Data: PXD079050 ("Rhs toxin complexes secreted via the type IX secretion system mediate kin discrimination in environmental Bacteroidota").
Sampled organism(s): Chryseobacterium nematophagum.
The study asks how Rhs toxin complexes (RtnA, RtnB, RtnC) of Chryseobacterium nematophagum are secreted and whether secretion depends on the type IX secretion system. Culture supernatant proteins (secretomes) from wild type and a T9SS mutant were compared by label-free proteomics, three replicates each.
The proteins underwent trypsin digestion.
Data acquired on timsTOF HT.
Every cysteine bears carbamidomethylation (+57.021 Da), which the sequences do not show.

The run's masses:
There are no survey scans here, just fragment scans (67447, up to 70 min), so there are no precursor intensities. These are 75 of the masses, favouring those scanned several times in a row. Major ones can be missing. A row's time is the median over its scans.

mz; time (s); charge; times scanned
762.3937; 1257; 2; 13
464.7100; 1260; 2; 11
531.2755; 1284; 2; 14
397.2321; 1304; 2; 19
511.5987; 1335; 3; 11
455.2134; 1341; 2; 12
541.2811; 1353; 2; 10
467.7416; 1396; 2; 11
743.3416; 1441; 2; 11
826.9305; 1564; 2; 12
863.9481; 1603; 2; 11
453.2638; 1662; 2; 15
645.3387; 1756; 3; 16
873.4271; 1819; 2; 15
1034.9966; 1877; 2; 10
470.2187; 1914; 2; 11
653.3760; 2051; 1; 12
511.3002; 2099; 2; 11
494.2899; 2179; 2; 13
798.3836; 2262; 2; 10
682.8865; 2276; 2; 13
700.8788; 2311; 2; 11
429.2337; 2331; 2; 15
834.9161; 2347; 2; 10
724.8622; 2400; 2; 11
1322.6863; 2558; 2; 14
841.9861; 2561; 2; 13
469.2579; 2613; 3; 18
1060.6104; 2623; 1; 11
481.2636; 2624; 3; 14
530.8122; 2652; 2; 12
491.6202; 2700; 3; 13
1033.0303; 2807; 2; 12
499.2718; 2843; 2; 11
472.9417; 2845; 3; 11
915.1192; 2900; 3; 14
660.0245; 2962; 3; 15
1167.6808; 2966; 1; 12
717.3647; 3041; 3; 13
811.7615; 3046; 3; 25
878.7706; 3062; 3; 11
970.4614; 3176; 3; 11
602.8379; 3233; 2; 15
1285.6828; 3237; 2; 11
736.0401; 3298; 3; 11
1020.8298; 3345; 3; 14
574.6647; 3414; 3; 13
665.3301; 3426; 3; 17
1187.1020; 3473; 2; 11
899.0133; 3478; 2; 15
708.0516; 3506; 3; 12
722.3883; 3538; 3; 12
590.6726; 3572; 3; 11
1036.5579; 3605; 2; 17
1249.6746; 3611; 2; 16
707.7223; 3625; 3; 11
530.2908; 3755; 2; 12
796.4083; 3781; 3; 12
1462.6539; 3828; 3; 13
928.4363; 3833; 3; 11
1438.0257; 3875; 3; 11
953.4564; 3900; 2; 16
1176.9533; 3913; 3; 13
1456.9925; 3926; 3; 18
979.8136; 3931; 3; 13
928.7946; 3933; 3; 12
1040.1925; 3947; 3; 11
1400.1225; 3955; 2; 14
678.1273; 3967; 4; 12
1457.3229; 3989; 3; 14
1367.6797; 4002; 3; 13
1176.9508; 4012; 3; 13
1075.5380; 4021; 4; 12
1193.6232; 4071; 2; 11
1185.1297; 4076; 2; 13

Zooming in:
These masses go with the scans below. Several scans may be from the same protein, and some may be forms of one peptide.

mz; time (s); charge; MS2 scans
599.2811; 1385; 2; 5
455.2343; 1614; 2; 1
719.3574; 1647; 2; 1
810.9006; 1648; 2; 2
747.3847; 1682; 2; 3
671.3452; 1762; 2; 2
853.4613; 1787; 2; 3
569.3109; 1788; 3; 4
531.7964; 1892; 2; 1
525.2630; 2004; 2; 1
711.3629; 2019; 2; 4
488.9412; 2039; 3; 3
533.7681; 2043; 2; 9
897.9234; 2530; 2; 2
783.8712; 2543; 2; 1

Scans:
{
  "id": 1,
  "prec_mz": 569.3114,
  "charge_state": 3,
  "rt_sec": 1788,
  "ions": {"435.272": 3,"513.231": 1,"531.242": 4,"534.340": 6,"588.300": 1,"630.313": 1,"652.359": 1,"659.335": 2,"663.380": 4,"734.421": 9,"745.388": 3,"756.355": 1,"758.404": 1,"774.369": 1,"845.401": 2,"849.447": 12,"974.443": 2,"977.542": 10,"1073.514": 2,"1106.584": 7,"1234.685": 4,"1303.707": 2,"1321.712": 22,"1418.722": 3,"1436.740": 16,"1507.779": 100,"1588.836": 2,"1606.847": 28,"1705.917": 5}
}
Candidate peptides:
1. VVADSKEKDAEVLFR | 0.99
Peak identities: 435.272 is y3, 534.340 is y4, 652.359 is y11-H2O^2, 663.380 is y5, 734.421 is y6, 745.388 is y13-H2O^2, 849.447 is y7, 977.542 is y8, 1106.584 is y9, 1234.685 is y10, 1303.707 is y11-H2O, 1321.712 is y11, 1418.722 is y12-H2O, 1436.740 is y12, 1507.779 is y13, 1588.836 is y14-H2O, 1606.847 is y14, 1705.917 is precursor

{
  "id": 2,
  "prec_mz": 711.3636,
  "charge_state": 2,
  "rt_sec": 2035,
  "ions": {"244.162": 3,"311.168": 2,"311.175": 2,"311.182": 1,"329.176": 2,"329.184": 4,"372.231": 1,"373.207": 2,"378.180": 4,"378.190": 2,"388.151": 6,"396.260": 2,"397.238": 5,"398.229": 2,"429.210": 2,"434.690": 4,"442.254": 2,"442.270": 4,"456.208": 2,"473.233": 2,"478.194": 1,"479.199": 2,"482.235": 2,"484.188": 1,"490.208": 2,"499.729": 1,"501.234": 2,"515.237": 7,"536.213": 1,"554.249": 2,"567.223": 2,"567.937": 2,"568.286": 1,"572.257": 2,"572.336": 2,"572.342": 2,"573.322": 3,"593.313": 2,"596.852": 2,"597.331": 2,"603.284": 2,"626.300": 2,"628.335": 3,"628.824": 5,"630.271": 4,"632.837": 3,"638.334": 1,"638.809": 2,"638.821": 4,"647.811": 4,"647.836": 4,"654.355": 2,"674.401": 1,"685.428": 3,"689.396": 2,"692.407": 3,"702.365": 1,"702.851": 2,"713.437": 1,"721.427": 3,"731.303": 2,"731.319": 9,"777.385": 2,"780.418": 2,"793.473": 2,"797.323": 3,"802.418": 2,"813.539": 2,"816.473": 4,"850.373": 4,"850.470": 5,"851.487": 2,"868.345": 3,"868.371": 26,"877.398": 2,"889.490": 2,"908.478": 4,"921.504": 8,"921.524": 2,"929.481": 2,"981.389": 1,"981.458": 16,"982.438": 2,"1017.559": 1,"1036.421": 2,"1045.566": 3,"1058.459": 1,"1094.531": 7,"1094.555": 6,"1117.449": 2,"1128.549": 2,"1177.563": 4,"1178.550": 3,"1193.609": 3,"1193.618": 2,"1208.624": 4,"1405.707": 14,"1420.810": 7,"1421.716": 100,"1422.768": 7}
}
Candidate peptides:
1. NN[+0.9840]FTQMIAKEPK | 0.25
2. N[+0.9840]NFTQMIAKEPK | 0.15
Same sequence; the site is what is uncertain.
Peak identities under the best match: 244.162 is y2, 373.207 is y3, 478.194 is b4, 572.342 is y5, 685.428 is y6, 702.365 is precursor-H2O^2, 702.851 is precursor-NH3^2, 816.473 is y7, 850.373 is b7, 1045.566 is y9, 1178.550 is b10, 1421.716 is precursor

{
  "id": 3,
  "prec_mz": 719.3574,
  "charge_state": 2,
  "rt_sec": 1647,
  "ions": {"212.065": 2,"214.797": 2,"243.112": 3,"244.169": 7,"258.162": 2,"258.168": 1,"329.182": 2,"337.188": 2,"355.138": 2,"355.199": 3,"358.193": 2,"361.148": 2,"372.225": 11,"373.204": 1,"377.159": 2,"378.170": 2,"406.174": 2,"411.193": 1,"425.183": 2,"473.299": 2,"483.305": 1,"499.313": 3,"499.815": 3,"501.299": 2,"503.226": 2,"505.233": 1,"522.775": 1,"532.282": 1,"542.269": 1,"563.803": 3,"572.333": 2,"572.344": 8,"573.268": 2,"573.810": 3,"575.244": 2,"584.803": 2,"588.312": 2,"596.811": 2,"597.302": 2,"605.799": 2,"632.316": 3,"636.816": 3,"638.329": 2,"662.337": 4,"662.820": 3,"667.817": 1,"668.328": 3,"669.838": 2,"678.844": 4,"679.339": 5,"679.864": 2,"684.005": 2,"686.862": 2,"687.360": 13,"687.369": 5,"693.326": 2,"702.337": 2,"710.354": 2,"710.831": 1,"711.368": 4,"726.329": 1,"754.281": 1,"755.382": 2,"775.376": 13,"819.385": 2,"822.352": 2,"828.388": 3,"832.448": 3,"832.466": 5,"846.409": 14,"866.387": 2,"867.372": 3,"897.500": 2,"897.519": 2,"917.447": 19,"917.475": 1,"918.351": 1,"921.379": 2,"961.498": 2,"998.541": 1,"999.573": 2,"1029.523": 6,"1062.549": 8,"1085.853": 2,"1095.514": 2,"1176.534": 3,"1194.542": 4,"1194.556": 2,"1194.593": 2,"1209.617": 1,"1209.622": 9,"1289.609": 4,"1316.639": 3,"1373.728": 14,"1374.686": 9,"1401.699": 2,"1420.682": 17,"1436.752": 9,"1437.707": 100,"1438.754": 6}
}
Candidate peptides:
1. NNFTQ[+0.9840]M[+15.9949]IAKEPK | 0.90
Peak identities: 212.065 is b2-NH3, 244.169 is y2, 355.199 is y3-H2O, 373.204 is y3, 501.299 is y4, 522.775 is y9-H2O^2, 572.344 is y5, 596.811 is y10-NH3^2, 662.337 is y11^2, 687.360 is precursor-CH4SO^2, 710.354 is precursor-H2O^2, 710.831 is precursor-NH3^2, 832.466 is y7, 866.387 is b7, 897.500 is y8-CH4SO, 961.498 is y8, 1062.549 is y9, 1176.534 is b10-H2O, 1194.542 is b10, 1209.617 is y10, 1437.707 is precursor

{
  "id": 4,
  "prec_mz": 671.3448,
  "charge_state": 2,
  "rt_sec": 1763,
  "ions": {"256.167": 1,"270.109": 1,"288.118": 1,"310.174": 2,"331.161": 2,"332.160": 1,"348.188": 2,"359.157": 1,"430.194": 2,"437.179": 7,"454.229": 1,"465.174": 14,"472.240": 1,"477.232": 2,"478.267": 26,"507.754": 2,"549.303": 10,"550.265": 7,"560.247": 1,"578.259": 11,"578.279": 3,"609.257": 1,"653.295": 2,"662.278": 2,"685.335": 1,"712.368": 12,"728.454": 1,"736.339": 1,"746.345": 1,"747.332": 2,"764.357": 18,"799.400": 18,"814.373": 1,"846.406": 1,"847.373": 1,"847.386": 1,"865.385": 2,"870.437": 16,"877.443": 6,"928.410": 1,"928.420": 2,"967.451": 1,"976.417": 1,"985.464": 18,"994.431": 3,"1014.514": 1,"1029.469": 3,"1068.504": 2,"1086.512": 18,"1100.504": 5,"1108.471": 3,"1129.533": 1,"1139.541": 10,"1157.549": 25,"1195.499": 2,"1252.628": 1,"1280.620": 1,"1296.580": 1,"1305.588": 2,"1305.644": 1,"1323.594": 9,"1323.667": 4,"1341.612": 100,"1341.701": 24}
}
Candidate peptides:
1. AIATDASYAPAYK | 0.99
Peak identities: 256.167 is b3, 270.109 is int ATD-H2O, 288.118 is int ATD, 310.174 is y2, 332.160 is int YAP, 359.157 is int ATDA, 454.229 is b5-H2O, 472.240 is b5, 478.267 is y4, 549.303 is y5, 712.368 is y6, 799.400 is y7, 846.406 is b9-H2O, 870.437 is y8, 967.451 is y9-H2O, 985.464 is y9, 1068.504 is y10-H2O, 1086.512 is y10, 1139.541 is y11-H2O, 1157.549 is y11, 1252.628 is y12-H2O

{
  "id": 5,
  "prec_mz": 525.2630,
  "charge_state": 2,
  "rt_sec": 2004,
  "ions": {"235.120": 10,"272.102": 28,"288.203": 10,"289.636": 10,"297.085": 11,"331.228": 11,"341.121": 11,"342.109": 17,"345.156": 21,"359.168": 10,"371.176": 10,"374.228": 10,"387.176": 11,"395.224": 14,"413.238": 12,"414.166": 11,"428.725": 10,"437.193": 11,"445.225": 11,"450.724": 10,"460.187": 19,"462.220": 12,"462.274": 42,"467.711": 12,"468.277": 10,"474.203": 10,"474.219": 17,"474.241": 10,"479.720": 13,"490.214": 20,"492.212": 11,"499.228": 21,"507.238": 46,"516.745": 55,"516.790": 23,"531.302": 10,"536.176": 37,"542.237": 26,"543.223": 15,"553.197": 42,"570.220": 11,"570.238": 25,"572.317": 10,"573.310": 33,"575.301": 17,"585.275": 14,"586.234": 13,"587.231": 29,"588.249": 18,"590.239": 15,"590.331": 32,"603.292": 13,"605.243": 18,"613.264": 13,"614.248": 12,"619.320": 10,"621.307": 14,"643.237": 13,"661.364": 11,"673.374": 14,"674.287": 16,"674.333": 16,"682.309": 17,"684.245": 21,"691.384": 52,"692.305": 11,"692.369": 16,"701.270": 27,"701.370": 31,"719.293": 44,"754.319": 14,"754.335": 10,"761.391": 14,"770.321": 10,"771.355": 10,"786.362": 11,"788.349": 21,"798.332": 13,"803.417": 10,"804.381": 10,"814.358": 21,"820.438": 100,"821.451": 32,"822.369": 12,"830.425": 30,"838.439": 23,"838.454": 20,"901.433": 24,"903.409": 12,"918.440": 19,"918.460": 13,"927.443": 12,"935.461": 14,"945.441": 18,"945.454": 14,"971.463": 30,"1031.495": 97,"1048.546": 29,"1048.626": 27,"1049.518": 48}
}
Candidate peptides:
1. NN[-17.0265]FTQMIAK | 0.55
2. N[-17.0265]NFTQMIAK | 0.15
Same sequence; the site is what is uncertain.
Peak identities under the best match: 331.228 is y3, 341.121 is b3-H2O, 342.109 is b3-NH3, 460.187 is b4, 462.274 is y4, 474.203 is int N[-17.0265]FTQ, 474.241 is int TQMI, 516.745 is precursor-NH3^2, 570.238 is b5-H2O, 573.310 is y5-NH3, 588.249 is b5, 590.331 is y5, 673.374 is y6-H2O, 691.384 is y6, 701.270 is b6-H2O, 719.293 is b6, 814.358 is b7-H2O, 820.438 is y7-H2O, 838.454 is y7, 903.409 is b8, 918.440 is y8-NH3, 935.461 is y8, 1049.518 is precursor

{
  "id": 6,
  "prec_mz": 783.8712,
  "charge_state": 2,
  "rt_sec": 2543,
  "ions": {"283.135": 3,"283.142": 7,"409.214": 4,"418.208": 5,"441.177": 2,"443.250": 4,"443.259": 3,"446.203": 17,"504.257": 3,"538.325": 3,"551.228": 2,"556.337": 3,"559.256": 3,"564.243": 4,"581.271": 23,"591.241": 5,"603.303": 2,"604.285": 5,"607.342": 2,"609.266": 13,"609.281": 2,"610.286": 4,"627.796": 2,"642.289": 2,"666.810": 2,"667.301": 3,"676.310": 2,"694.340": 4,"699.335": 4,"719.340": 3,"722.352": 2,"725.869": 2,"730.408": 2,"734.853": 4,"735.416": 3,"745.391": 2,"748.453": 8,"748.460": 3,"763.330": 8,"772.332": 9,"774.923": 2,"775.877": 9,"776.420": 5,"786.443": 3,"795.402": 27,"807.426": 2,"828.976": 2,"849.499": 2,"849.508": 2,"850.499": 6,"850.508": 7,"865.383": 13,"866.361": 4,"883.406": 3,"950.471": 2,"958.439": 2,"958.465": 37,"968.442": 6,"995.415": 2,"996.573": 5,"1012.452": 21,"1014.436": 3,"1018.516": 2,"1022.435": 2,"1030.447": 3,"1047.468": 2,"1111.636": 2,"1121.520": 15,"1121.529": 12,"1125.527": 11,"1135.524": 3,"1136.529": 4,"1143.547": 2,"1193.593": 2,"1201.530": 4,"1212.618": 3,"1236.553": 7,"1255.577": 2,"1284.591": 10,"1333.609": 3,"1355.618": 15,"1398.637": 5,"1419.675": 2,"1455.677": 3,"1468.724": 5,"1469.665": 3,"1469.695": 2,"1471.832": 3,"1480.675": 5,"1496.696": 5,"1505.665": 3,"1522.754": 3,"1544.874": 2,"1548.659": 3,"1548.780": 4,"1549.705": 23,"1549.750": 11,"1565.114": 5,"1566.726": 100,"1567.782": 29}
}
Candidate peptides:
1. PANYYYTLGDAYR | 0.99
Peak identities: 283.142 is b3, 409.214 is y3, 418.208 is a4, 441.177 is int NYY, 446.203 is b4, 564.243 is y5-NH3, 581.271 is y5, 609.266 is b5, 694.340 is y6, 772.332 is b6, 795.402 is y7, 958.465 is y8, 968.442 is b8-H2O, 1121.529 is y9, 1284.591 is y10, 1398.637 is y11, 1469.665 is y12, 1566.726 is precursor

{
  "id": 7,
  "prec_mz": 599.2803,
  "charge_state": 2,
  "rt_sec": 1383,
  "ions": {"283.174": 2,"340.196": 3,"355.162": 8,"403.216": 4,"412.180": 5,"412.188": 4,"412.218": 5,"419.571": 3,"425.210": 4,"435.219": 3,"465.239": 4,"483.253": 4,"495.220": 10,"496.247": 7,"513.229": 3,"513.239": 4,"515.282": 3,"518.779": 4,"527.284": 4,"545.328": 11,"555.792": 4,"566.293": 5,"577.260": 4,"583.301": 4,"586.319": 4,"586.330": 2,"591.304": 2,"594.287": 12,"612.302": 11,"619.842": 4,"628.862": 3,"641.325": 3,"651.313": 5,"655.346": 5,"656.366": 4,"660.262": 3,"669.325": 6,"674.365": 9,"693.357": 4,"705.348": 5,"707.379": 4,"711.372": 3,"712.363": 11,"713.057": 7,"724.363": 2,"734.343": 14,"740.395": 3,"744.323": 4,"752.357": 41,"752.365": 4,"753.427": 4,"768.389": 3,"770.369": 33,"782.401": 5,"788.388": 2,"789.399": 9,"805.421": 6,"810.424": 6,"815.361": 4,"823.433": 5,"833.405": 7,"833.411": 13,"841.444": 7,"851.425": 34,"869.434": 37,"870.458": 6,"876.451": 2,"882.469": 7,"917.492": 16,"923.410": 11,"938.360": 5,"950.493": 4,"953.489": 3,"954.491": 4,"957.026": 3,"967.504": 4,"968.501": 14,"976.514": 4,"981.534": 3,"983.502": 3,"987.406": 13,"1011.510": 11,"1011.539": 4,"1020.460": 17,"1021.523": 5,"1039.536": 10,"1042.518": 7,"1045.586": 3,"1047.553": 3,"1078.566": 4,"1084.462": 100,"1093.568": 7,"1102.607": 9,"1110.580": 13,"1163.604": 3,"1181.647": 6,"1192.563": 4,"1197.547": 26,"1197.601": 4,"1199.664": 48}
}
Candidate peptides:
1. IPGDAM[+15.9949]TAYDK | 0.99
Peak identities: 425.210 is y3, 496.247 is y4, 744.323 is y6, 815.361 is y7, 923.410 is y9-CH4SO, 987.406 is y9, 1020.460 is y10-CH4SO, 1084.462 is y10, 1197.547 is precursor

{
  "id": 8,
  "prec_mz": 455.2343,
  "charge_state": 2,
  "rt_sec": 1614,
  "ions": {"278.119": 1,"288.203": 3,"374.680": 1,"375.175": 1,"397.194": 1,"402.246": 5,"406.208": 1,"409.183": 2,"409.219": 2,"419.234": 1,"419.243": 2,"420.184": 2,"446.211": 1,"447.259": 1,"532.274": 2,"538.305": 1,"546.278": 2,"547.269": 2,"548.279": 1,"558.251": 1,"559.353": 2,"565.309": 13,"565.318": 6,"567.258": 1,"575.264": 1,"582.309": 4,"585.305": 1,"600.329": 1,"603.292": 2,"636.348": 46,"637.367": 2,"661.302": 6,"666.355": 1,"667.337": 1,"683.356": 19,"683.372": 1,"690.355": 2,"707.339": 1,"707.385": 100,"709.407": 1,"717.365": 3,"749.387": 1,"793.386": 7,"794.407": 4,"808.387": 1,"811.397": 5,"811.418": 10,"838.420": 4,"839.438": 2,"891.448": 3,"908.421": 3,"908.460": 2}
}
Candidate peptides:
1. AMAAYNIR | 0.99
Peak identities: 288.203 is y2, 402.246 is y3, 420.184 is int AAYN, 548.279 is y4-NH3, 565.309 is y4, 636.348 is y5, 690.355 is y6-NH3, 707.385 is y6, 838.420 is y7

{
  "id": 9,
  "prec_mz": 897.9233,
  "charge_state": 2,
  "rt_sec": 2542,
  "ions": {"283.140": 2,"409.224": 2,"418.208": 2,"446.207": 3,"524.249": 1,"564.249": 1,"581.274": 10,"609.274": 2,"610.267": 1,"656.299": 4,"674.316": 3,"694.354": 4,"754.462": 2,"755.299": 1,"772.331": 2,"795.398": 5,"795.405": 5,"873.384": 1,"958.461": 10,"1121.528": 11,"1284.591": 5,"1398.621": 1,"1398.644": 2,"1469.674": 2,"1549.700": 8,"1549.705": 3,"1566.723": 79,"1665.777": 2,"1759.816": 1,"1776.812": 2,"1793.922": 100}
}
Against scan 6, the neutral mass is about 228.10 Da heavier. Shared peaks include that scan's y5, y6, y7, y8, y9, y10, y11 and y12. Shifted by that mass: scan 6's b4 to 674.316 (b6 here).
Candidate peptides:
1. EVPANYYYTLGDAYR | 0.99
Peak identities: 283.140 is int PAN, 409.224 is y3, 446.207 is int PANY, 524.249 is y4, 564.249 is y5-NH3, 581.274 is y5, 656.299 is b6-H2O, 674.316 is b6, 694.354 is y6, 772.331 is int PANYYY, 795.398 is y7, 958.461 is y8, 1121.528 is y9, 1284.591 is y10, 1398.621 is y11, 1469.674 is y12, 1549.700 is y13-NH3, 1566.723 is y13, 1665.777 is y14

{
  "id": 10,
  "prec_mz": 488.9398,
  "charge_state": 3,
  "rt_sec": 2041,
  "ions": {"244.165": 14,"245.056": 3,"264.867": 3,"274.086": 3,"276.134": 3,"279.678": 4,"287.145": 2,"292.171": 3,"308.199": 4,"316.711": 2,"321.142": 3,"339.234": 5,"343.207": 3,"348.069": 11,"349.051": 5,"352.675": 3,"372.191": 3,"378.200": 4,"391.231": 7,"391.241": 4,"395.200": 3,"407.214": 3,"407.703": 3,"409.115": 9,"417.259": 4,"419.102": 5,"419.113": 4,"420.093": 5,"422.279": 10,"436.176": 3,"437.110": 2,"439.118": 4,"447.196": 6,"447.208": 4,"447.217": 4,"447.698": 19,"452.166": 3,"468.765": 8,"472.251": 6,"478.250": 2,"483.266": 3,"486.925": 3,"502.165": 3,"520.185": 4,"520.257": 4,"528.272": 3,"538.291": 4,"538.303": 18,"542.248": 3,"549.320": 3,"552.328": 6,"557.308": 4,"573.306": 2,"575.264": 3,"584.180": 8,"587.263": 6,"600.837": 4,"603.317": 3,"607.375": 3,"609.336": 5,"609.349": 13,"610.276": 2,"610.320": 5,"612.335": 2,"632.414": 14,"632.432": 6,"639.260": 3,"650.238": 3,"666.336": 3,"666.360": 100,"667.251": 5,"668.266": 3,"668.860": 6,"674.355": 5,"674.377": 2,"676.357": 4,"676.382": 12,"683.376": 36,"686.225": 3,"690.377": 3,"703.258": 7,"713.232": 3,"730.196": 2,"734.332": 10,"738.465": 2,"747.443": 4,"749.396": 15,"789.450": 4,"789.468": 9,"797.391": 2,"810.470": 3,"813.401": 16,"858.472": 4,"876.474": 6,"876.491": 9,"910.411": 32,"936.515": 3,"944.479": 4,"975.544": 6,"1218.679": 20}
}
Candidate peptides:
1. VFDKVEDPIKFK | 0.99
Peak identities: 308.199 is y5-NH3^2, 316.711 is y5^2, 422.279 is y3, 472.251 is b4-H2O, 483.266 is precursor-NH3^3, 552.328 is y9^2, 600.837 is y10-H2O^2, 632.414 is y5, 674.377 is y11-H2O^2, 683.376 is y11^2, 747.443 is y6, 858.472 is y7-H2O, 876.474 is y7, 975.544 is y8, 1218.679 is y10

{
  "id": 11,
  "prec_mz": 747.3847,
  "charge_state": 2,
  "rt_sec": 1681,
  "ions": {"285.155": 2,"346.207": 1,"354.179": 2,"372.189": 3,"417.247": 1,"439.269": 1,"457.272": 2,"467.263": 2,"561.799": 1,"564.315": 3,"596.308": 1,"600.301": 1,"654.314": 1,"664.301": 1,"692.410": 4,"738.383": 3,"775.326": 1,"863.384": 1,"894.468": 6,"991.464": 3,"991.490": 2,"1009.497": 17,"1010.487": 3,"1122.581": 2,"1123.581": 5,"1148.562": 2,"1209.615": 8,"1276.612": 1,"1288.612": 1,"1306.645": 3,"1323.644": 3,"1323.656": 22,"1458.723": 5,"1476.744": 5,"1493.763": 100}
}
Candidate peptides:
1. GINSIDSDKFAQAK | 0.99
Peak identities: 285.155 is b3, 346.207 is y3, 354.179 is b4-H2O, 372.189 is b4, 417.247 is y4, 467.263 is b5-H2O, 561.799 is y10^2, 564.315 is y5, 596.308 is y11-H2O^2, 600.301 is b6, 692.410 is y6, 738.383 is precursor-H2O^2, 894.468 is y8, 991.490 is y9-H2O, 1009.497 is y9, 1122.581 is y10, 1148.562 is b11, 1209.615 is y11, 1276.612 is b12, 1323.656 is y12, 1493.763 is precursor

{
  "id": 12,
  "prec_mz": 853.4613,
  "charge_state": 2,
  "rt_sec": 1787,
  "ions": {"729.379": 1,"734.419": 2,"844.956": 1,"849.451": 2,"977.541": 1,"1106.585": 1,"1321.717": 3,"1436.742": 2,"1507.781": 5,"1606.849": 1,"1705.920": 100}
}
The same neutral mass as scan 1, at another charge and at about the same time. Recurring here: that scan's y6, y7, y8, y9, y11, y12, y13 and y14.
Candidate peptides:
1. VVADSKEKDAEVLFR | 0.99
Peak identities: 729.379 is b7, 734.419 is y6, 844.956 is precursor-NH3^2, 849.451 is y7, 977.541 is y8, 1106.585 is y9, 1321.717 is y11, 1436.742 is y12, 1507.781 is y13, 1606.849 is y14, 1705.920 is precursor

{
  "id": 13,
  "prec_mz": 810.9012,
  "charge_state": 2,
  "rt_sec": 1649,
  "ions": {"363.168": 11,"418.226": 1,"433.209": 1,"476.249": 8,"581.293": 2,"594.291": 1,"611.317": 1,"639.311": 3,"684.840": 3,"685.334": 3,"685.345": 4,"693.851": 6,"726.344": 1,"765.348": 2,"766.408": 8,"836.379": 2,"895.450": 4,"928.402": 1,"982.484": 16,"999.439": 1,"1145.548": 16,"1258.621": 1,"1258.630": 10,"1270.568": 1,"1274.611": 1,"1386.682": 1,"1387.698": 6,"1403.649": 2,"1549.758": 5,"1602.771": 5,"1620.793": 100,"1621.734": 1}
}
Candidate peptides:
1. AYQLYSEGKYAEAK | 0.99
Peak identities: 363.168 is b3, 418.226 is y4, 476.249 is b4, 581.293 is y5, 611.317 is a5, 639.311 is b5, 684.840 is y12-H2O^2, 685.334 is y12-NH3^2, 685.345 is y12-H2O^2 iso1, 693.851 is y12^2, 726.344 is b6, 766.408 is y7, 895.450 is y8, 982.484 is y9, 1145.548 is y10, 1258.630 is y11, 1274.611 is b11, 1386.682 is y12, 1403.649 is b12, 1549.758 is y13, 1620.793 is precursor

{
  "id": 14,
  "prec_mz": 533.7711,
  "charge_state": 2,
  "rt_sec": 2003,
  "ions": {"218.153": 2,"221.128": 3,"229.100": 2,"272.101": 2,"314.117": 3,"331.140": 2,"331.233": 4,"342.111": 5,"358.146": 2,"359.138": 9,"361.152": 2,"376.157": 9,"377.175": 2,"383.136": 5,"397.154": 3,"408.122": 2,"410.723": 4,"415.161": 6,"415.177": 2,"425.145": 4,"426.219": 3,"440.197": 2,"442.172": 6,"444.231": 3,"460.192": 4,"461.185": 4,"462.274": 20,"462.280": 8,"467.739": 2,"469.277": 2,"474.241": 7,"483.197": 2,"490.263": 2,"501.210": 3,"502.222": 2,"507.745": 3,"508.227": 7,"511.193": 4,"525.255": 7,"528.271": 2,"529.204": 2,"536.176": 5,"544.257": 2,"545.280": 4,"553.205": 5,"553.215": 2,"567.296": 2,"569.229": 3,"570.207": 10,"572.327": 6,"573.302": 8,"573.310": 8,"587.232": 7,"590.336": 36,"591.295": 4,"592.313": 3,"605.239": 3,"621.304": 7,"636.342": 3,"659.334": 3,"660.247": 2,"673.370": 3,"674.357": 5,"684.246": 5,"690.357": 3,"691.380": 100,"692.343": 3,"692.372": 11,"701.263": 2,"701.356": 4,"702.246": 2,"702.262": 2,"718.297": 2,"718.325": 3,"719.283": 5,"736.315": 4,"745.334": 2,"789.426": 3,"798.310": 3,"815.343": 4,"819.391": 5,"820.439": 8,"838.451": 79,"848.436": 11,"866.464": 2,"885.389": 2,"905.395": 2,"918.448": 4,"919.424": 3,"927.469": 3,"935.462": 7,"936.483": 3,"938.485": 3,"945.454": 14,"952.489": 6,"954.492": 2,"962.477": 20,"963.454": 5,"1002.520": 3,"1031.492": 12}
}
Relative to scan 3, the neutral mass is about 371.17 Da lighter. Shifted by that mass: that scan's y8 to 590.336 (y5 here), y9 to 691.380 (y6 here), y10 to 838.451 (y7 here).
Candidate peptides:
1. NNFTQMIAK | 0.99
Peak identities: 218.153 is y2, 331.233 is y3, 358.146 is b3-H2O, 359.138 is b3-NH3, 361.152 is int TQM, 376.157 is b3, 410.723 is y7-H2O^2, 460.192 is b4-NH3, 462.274 is y4, 467.739 is y8-H2O^2, 474.241 is int TQMI, 525.255 is precursor-NH3^2, 573.310 is y5-NH3, 590.336 is y5, 673.370 is y6-H2O, 674.357 is y6-NH3, 691.380 is y6, 718.297 is b6-H2O, 719.283 is b6-NH3, 736.315 is b6, 820.439 is y7-H2O, 838.451 is y7, 935.462 is y8-NH3, 952.489 is y8

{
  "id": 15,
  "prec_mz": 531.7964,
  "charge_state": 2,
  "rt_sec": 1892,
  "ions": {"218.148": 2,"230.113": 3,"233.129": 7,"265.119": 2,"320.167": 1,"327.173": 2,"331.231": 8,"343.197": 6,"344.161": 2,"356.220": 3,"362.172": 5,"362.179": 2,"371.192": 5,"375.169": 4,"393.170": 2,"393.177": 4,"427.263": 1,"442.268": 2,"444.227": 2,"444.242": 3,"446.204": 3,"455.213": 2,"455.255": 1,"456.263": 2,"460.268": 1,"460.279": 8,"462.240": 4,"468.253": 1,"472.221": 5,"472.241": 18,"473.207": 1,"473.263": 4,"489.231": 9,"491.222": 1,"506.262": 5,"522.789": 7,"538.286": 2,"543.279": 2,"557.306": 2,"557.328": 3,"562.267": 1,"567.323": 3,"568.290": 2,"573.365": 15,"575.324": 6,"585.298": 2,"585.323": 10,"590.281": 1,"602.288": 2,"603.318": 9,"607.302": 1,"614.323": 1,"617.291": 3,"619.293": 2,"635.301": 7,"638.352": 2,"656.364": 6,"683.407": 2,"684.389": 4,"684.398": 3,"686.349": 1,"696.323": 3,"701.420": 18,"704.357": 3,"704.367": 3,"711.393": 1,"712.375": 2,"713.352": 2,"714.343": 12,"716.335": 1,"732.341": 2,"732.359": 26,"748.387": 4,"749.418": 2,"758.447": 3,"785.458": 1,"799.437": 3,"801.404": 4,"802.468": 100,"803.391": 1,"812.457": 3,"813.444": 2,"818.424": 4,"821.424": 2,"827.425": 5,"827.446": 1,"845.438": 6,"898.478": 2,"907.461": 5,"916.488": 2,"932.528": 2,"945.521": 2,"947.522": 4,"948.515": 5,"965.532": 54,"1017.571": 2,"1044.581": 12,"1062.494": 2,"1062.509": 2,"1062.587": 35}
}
Candidate peptides:
1. PYTQLEIAK | 0.99
Peak identities: 218.148 is y2, 230.113 is int TQ, 233.129 is a2, 265.119 is int YT, 331.231 is y3, 343.197 is int TQL, 344.161 is b3-H2O, 356.220 is int LEI, 362.172 is b3, 371.192 is int QLE, 375.169 is int YTQ-H2O, 393.177 is int YTQ, 442.268 is y4-H2O, 460.279 is y4, 472.221 is b4-H2O, 472.241 is int TQLE, 473.207 is b4-NH3, 506.262 is int YTQL, 522.789 is precursor-H2O^2, 573.365 is y5, 575.324 is a5, 585.298 is b5-H2O, 603.318 is b5, 683.407 is y6-H2O, 684.389 is y6-NH3, 701.420 is y6, 704.367 is a6, 714.343 is b6-H2O, 732.359 is b6, 802.468 is y7, 827.425 is b7-H2O, 845.438 is b7, 898.478 is b8-H2O, 916.488 is b8, 947.522 is y8-H2O, 948.515 is y8-NH3, 965.532 is y8, 1062.587 is precursor

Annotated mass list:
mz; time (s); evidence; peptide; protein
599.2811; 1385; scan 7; IPGDAM[+15.9949]TAYDK; Tetratricopeptide repeat protein (A0A3M7L824)
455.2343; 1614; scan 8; AMAAYNIR; Tetratricopeptide repeat protein (A0A3M7L824)
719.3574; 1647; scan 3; NNFTQ[+0.9840]M[+15.9949]IAKEPK; Tetratricopeptide repeat protein (A0A3M7L824)
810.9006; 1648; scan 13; AYQLYSEGKYAEAK; Tetratricopeptide repeat protein (A0A3M7L824)
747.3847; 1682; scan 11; GINSIDSDKFAQAK; Tetratricopeptide repeat protein (A0A3M7L824)
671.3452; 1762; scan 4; AIATDASYAPAYK; Tetratricopeptide repeat protein (A0A3M7L824)
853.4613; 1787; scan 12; VVADSKEKDAEVLFR; Tetratricopeptide repeat protein (A0A3M7L824)
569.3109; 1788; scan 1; VVADSKEKDAEVLFR; Tetratricopeptide repeat protein (A0A3M7L824)
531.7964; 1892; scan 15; PYTQLEIAK; Tetratricopeptide repeat protein (A0A3M7L824)
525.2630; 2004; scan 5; NN[-17.0265]FTQMIAK (uncertain); Tetratricopeptide repeat protein (A0A3M7L824), if the peptide is right
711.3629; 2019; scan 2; NN[+0.9840]FTQMIAKEPK (only a guess); Tetratricopeptide repeat protein (A0A3M7L824), if the peptide is right
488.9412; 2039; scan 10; VFDKVEDPIKFK; Tetratricopeptide repeat protein (A0A3M7L824)
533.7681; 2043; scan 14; NNFTQMIAK; Tetratricopeptide repeat protein (A0A3M7L824)
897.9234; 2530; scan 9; EVPANYYYTLGDAYR; Tetratricopeptide repeat protein (A0A3M7L824)
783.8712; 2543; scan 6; PANYYYTLGDAYR; Tetratricopeptide repeat protein (A0A3M7L824)

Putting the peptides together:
- Scans 1, 3, 4, 6, 7, 8, 9, 10, 11, 12, 13, 14 and 15: 12 peptides of Tetratricopeptide repeat protein (D1632_17585, A0A3M7L824). These scans cover residues 33-58, 120-134, 166-180, 184-194, 229-249, 271-279, 297-308 and 311-324 of its 549 residues. Scans 2 and 5 may belong here too.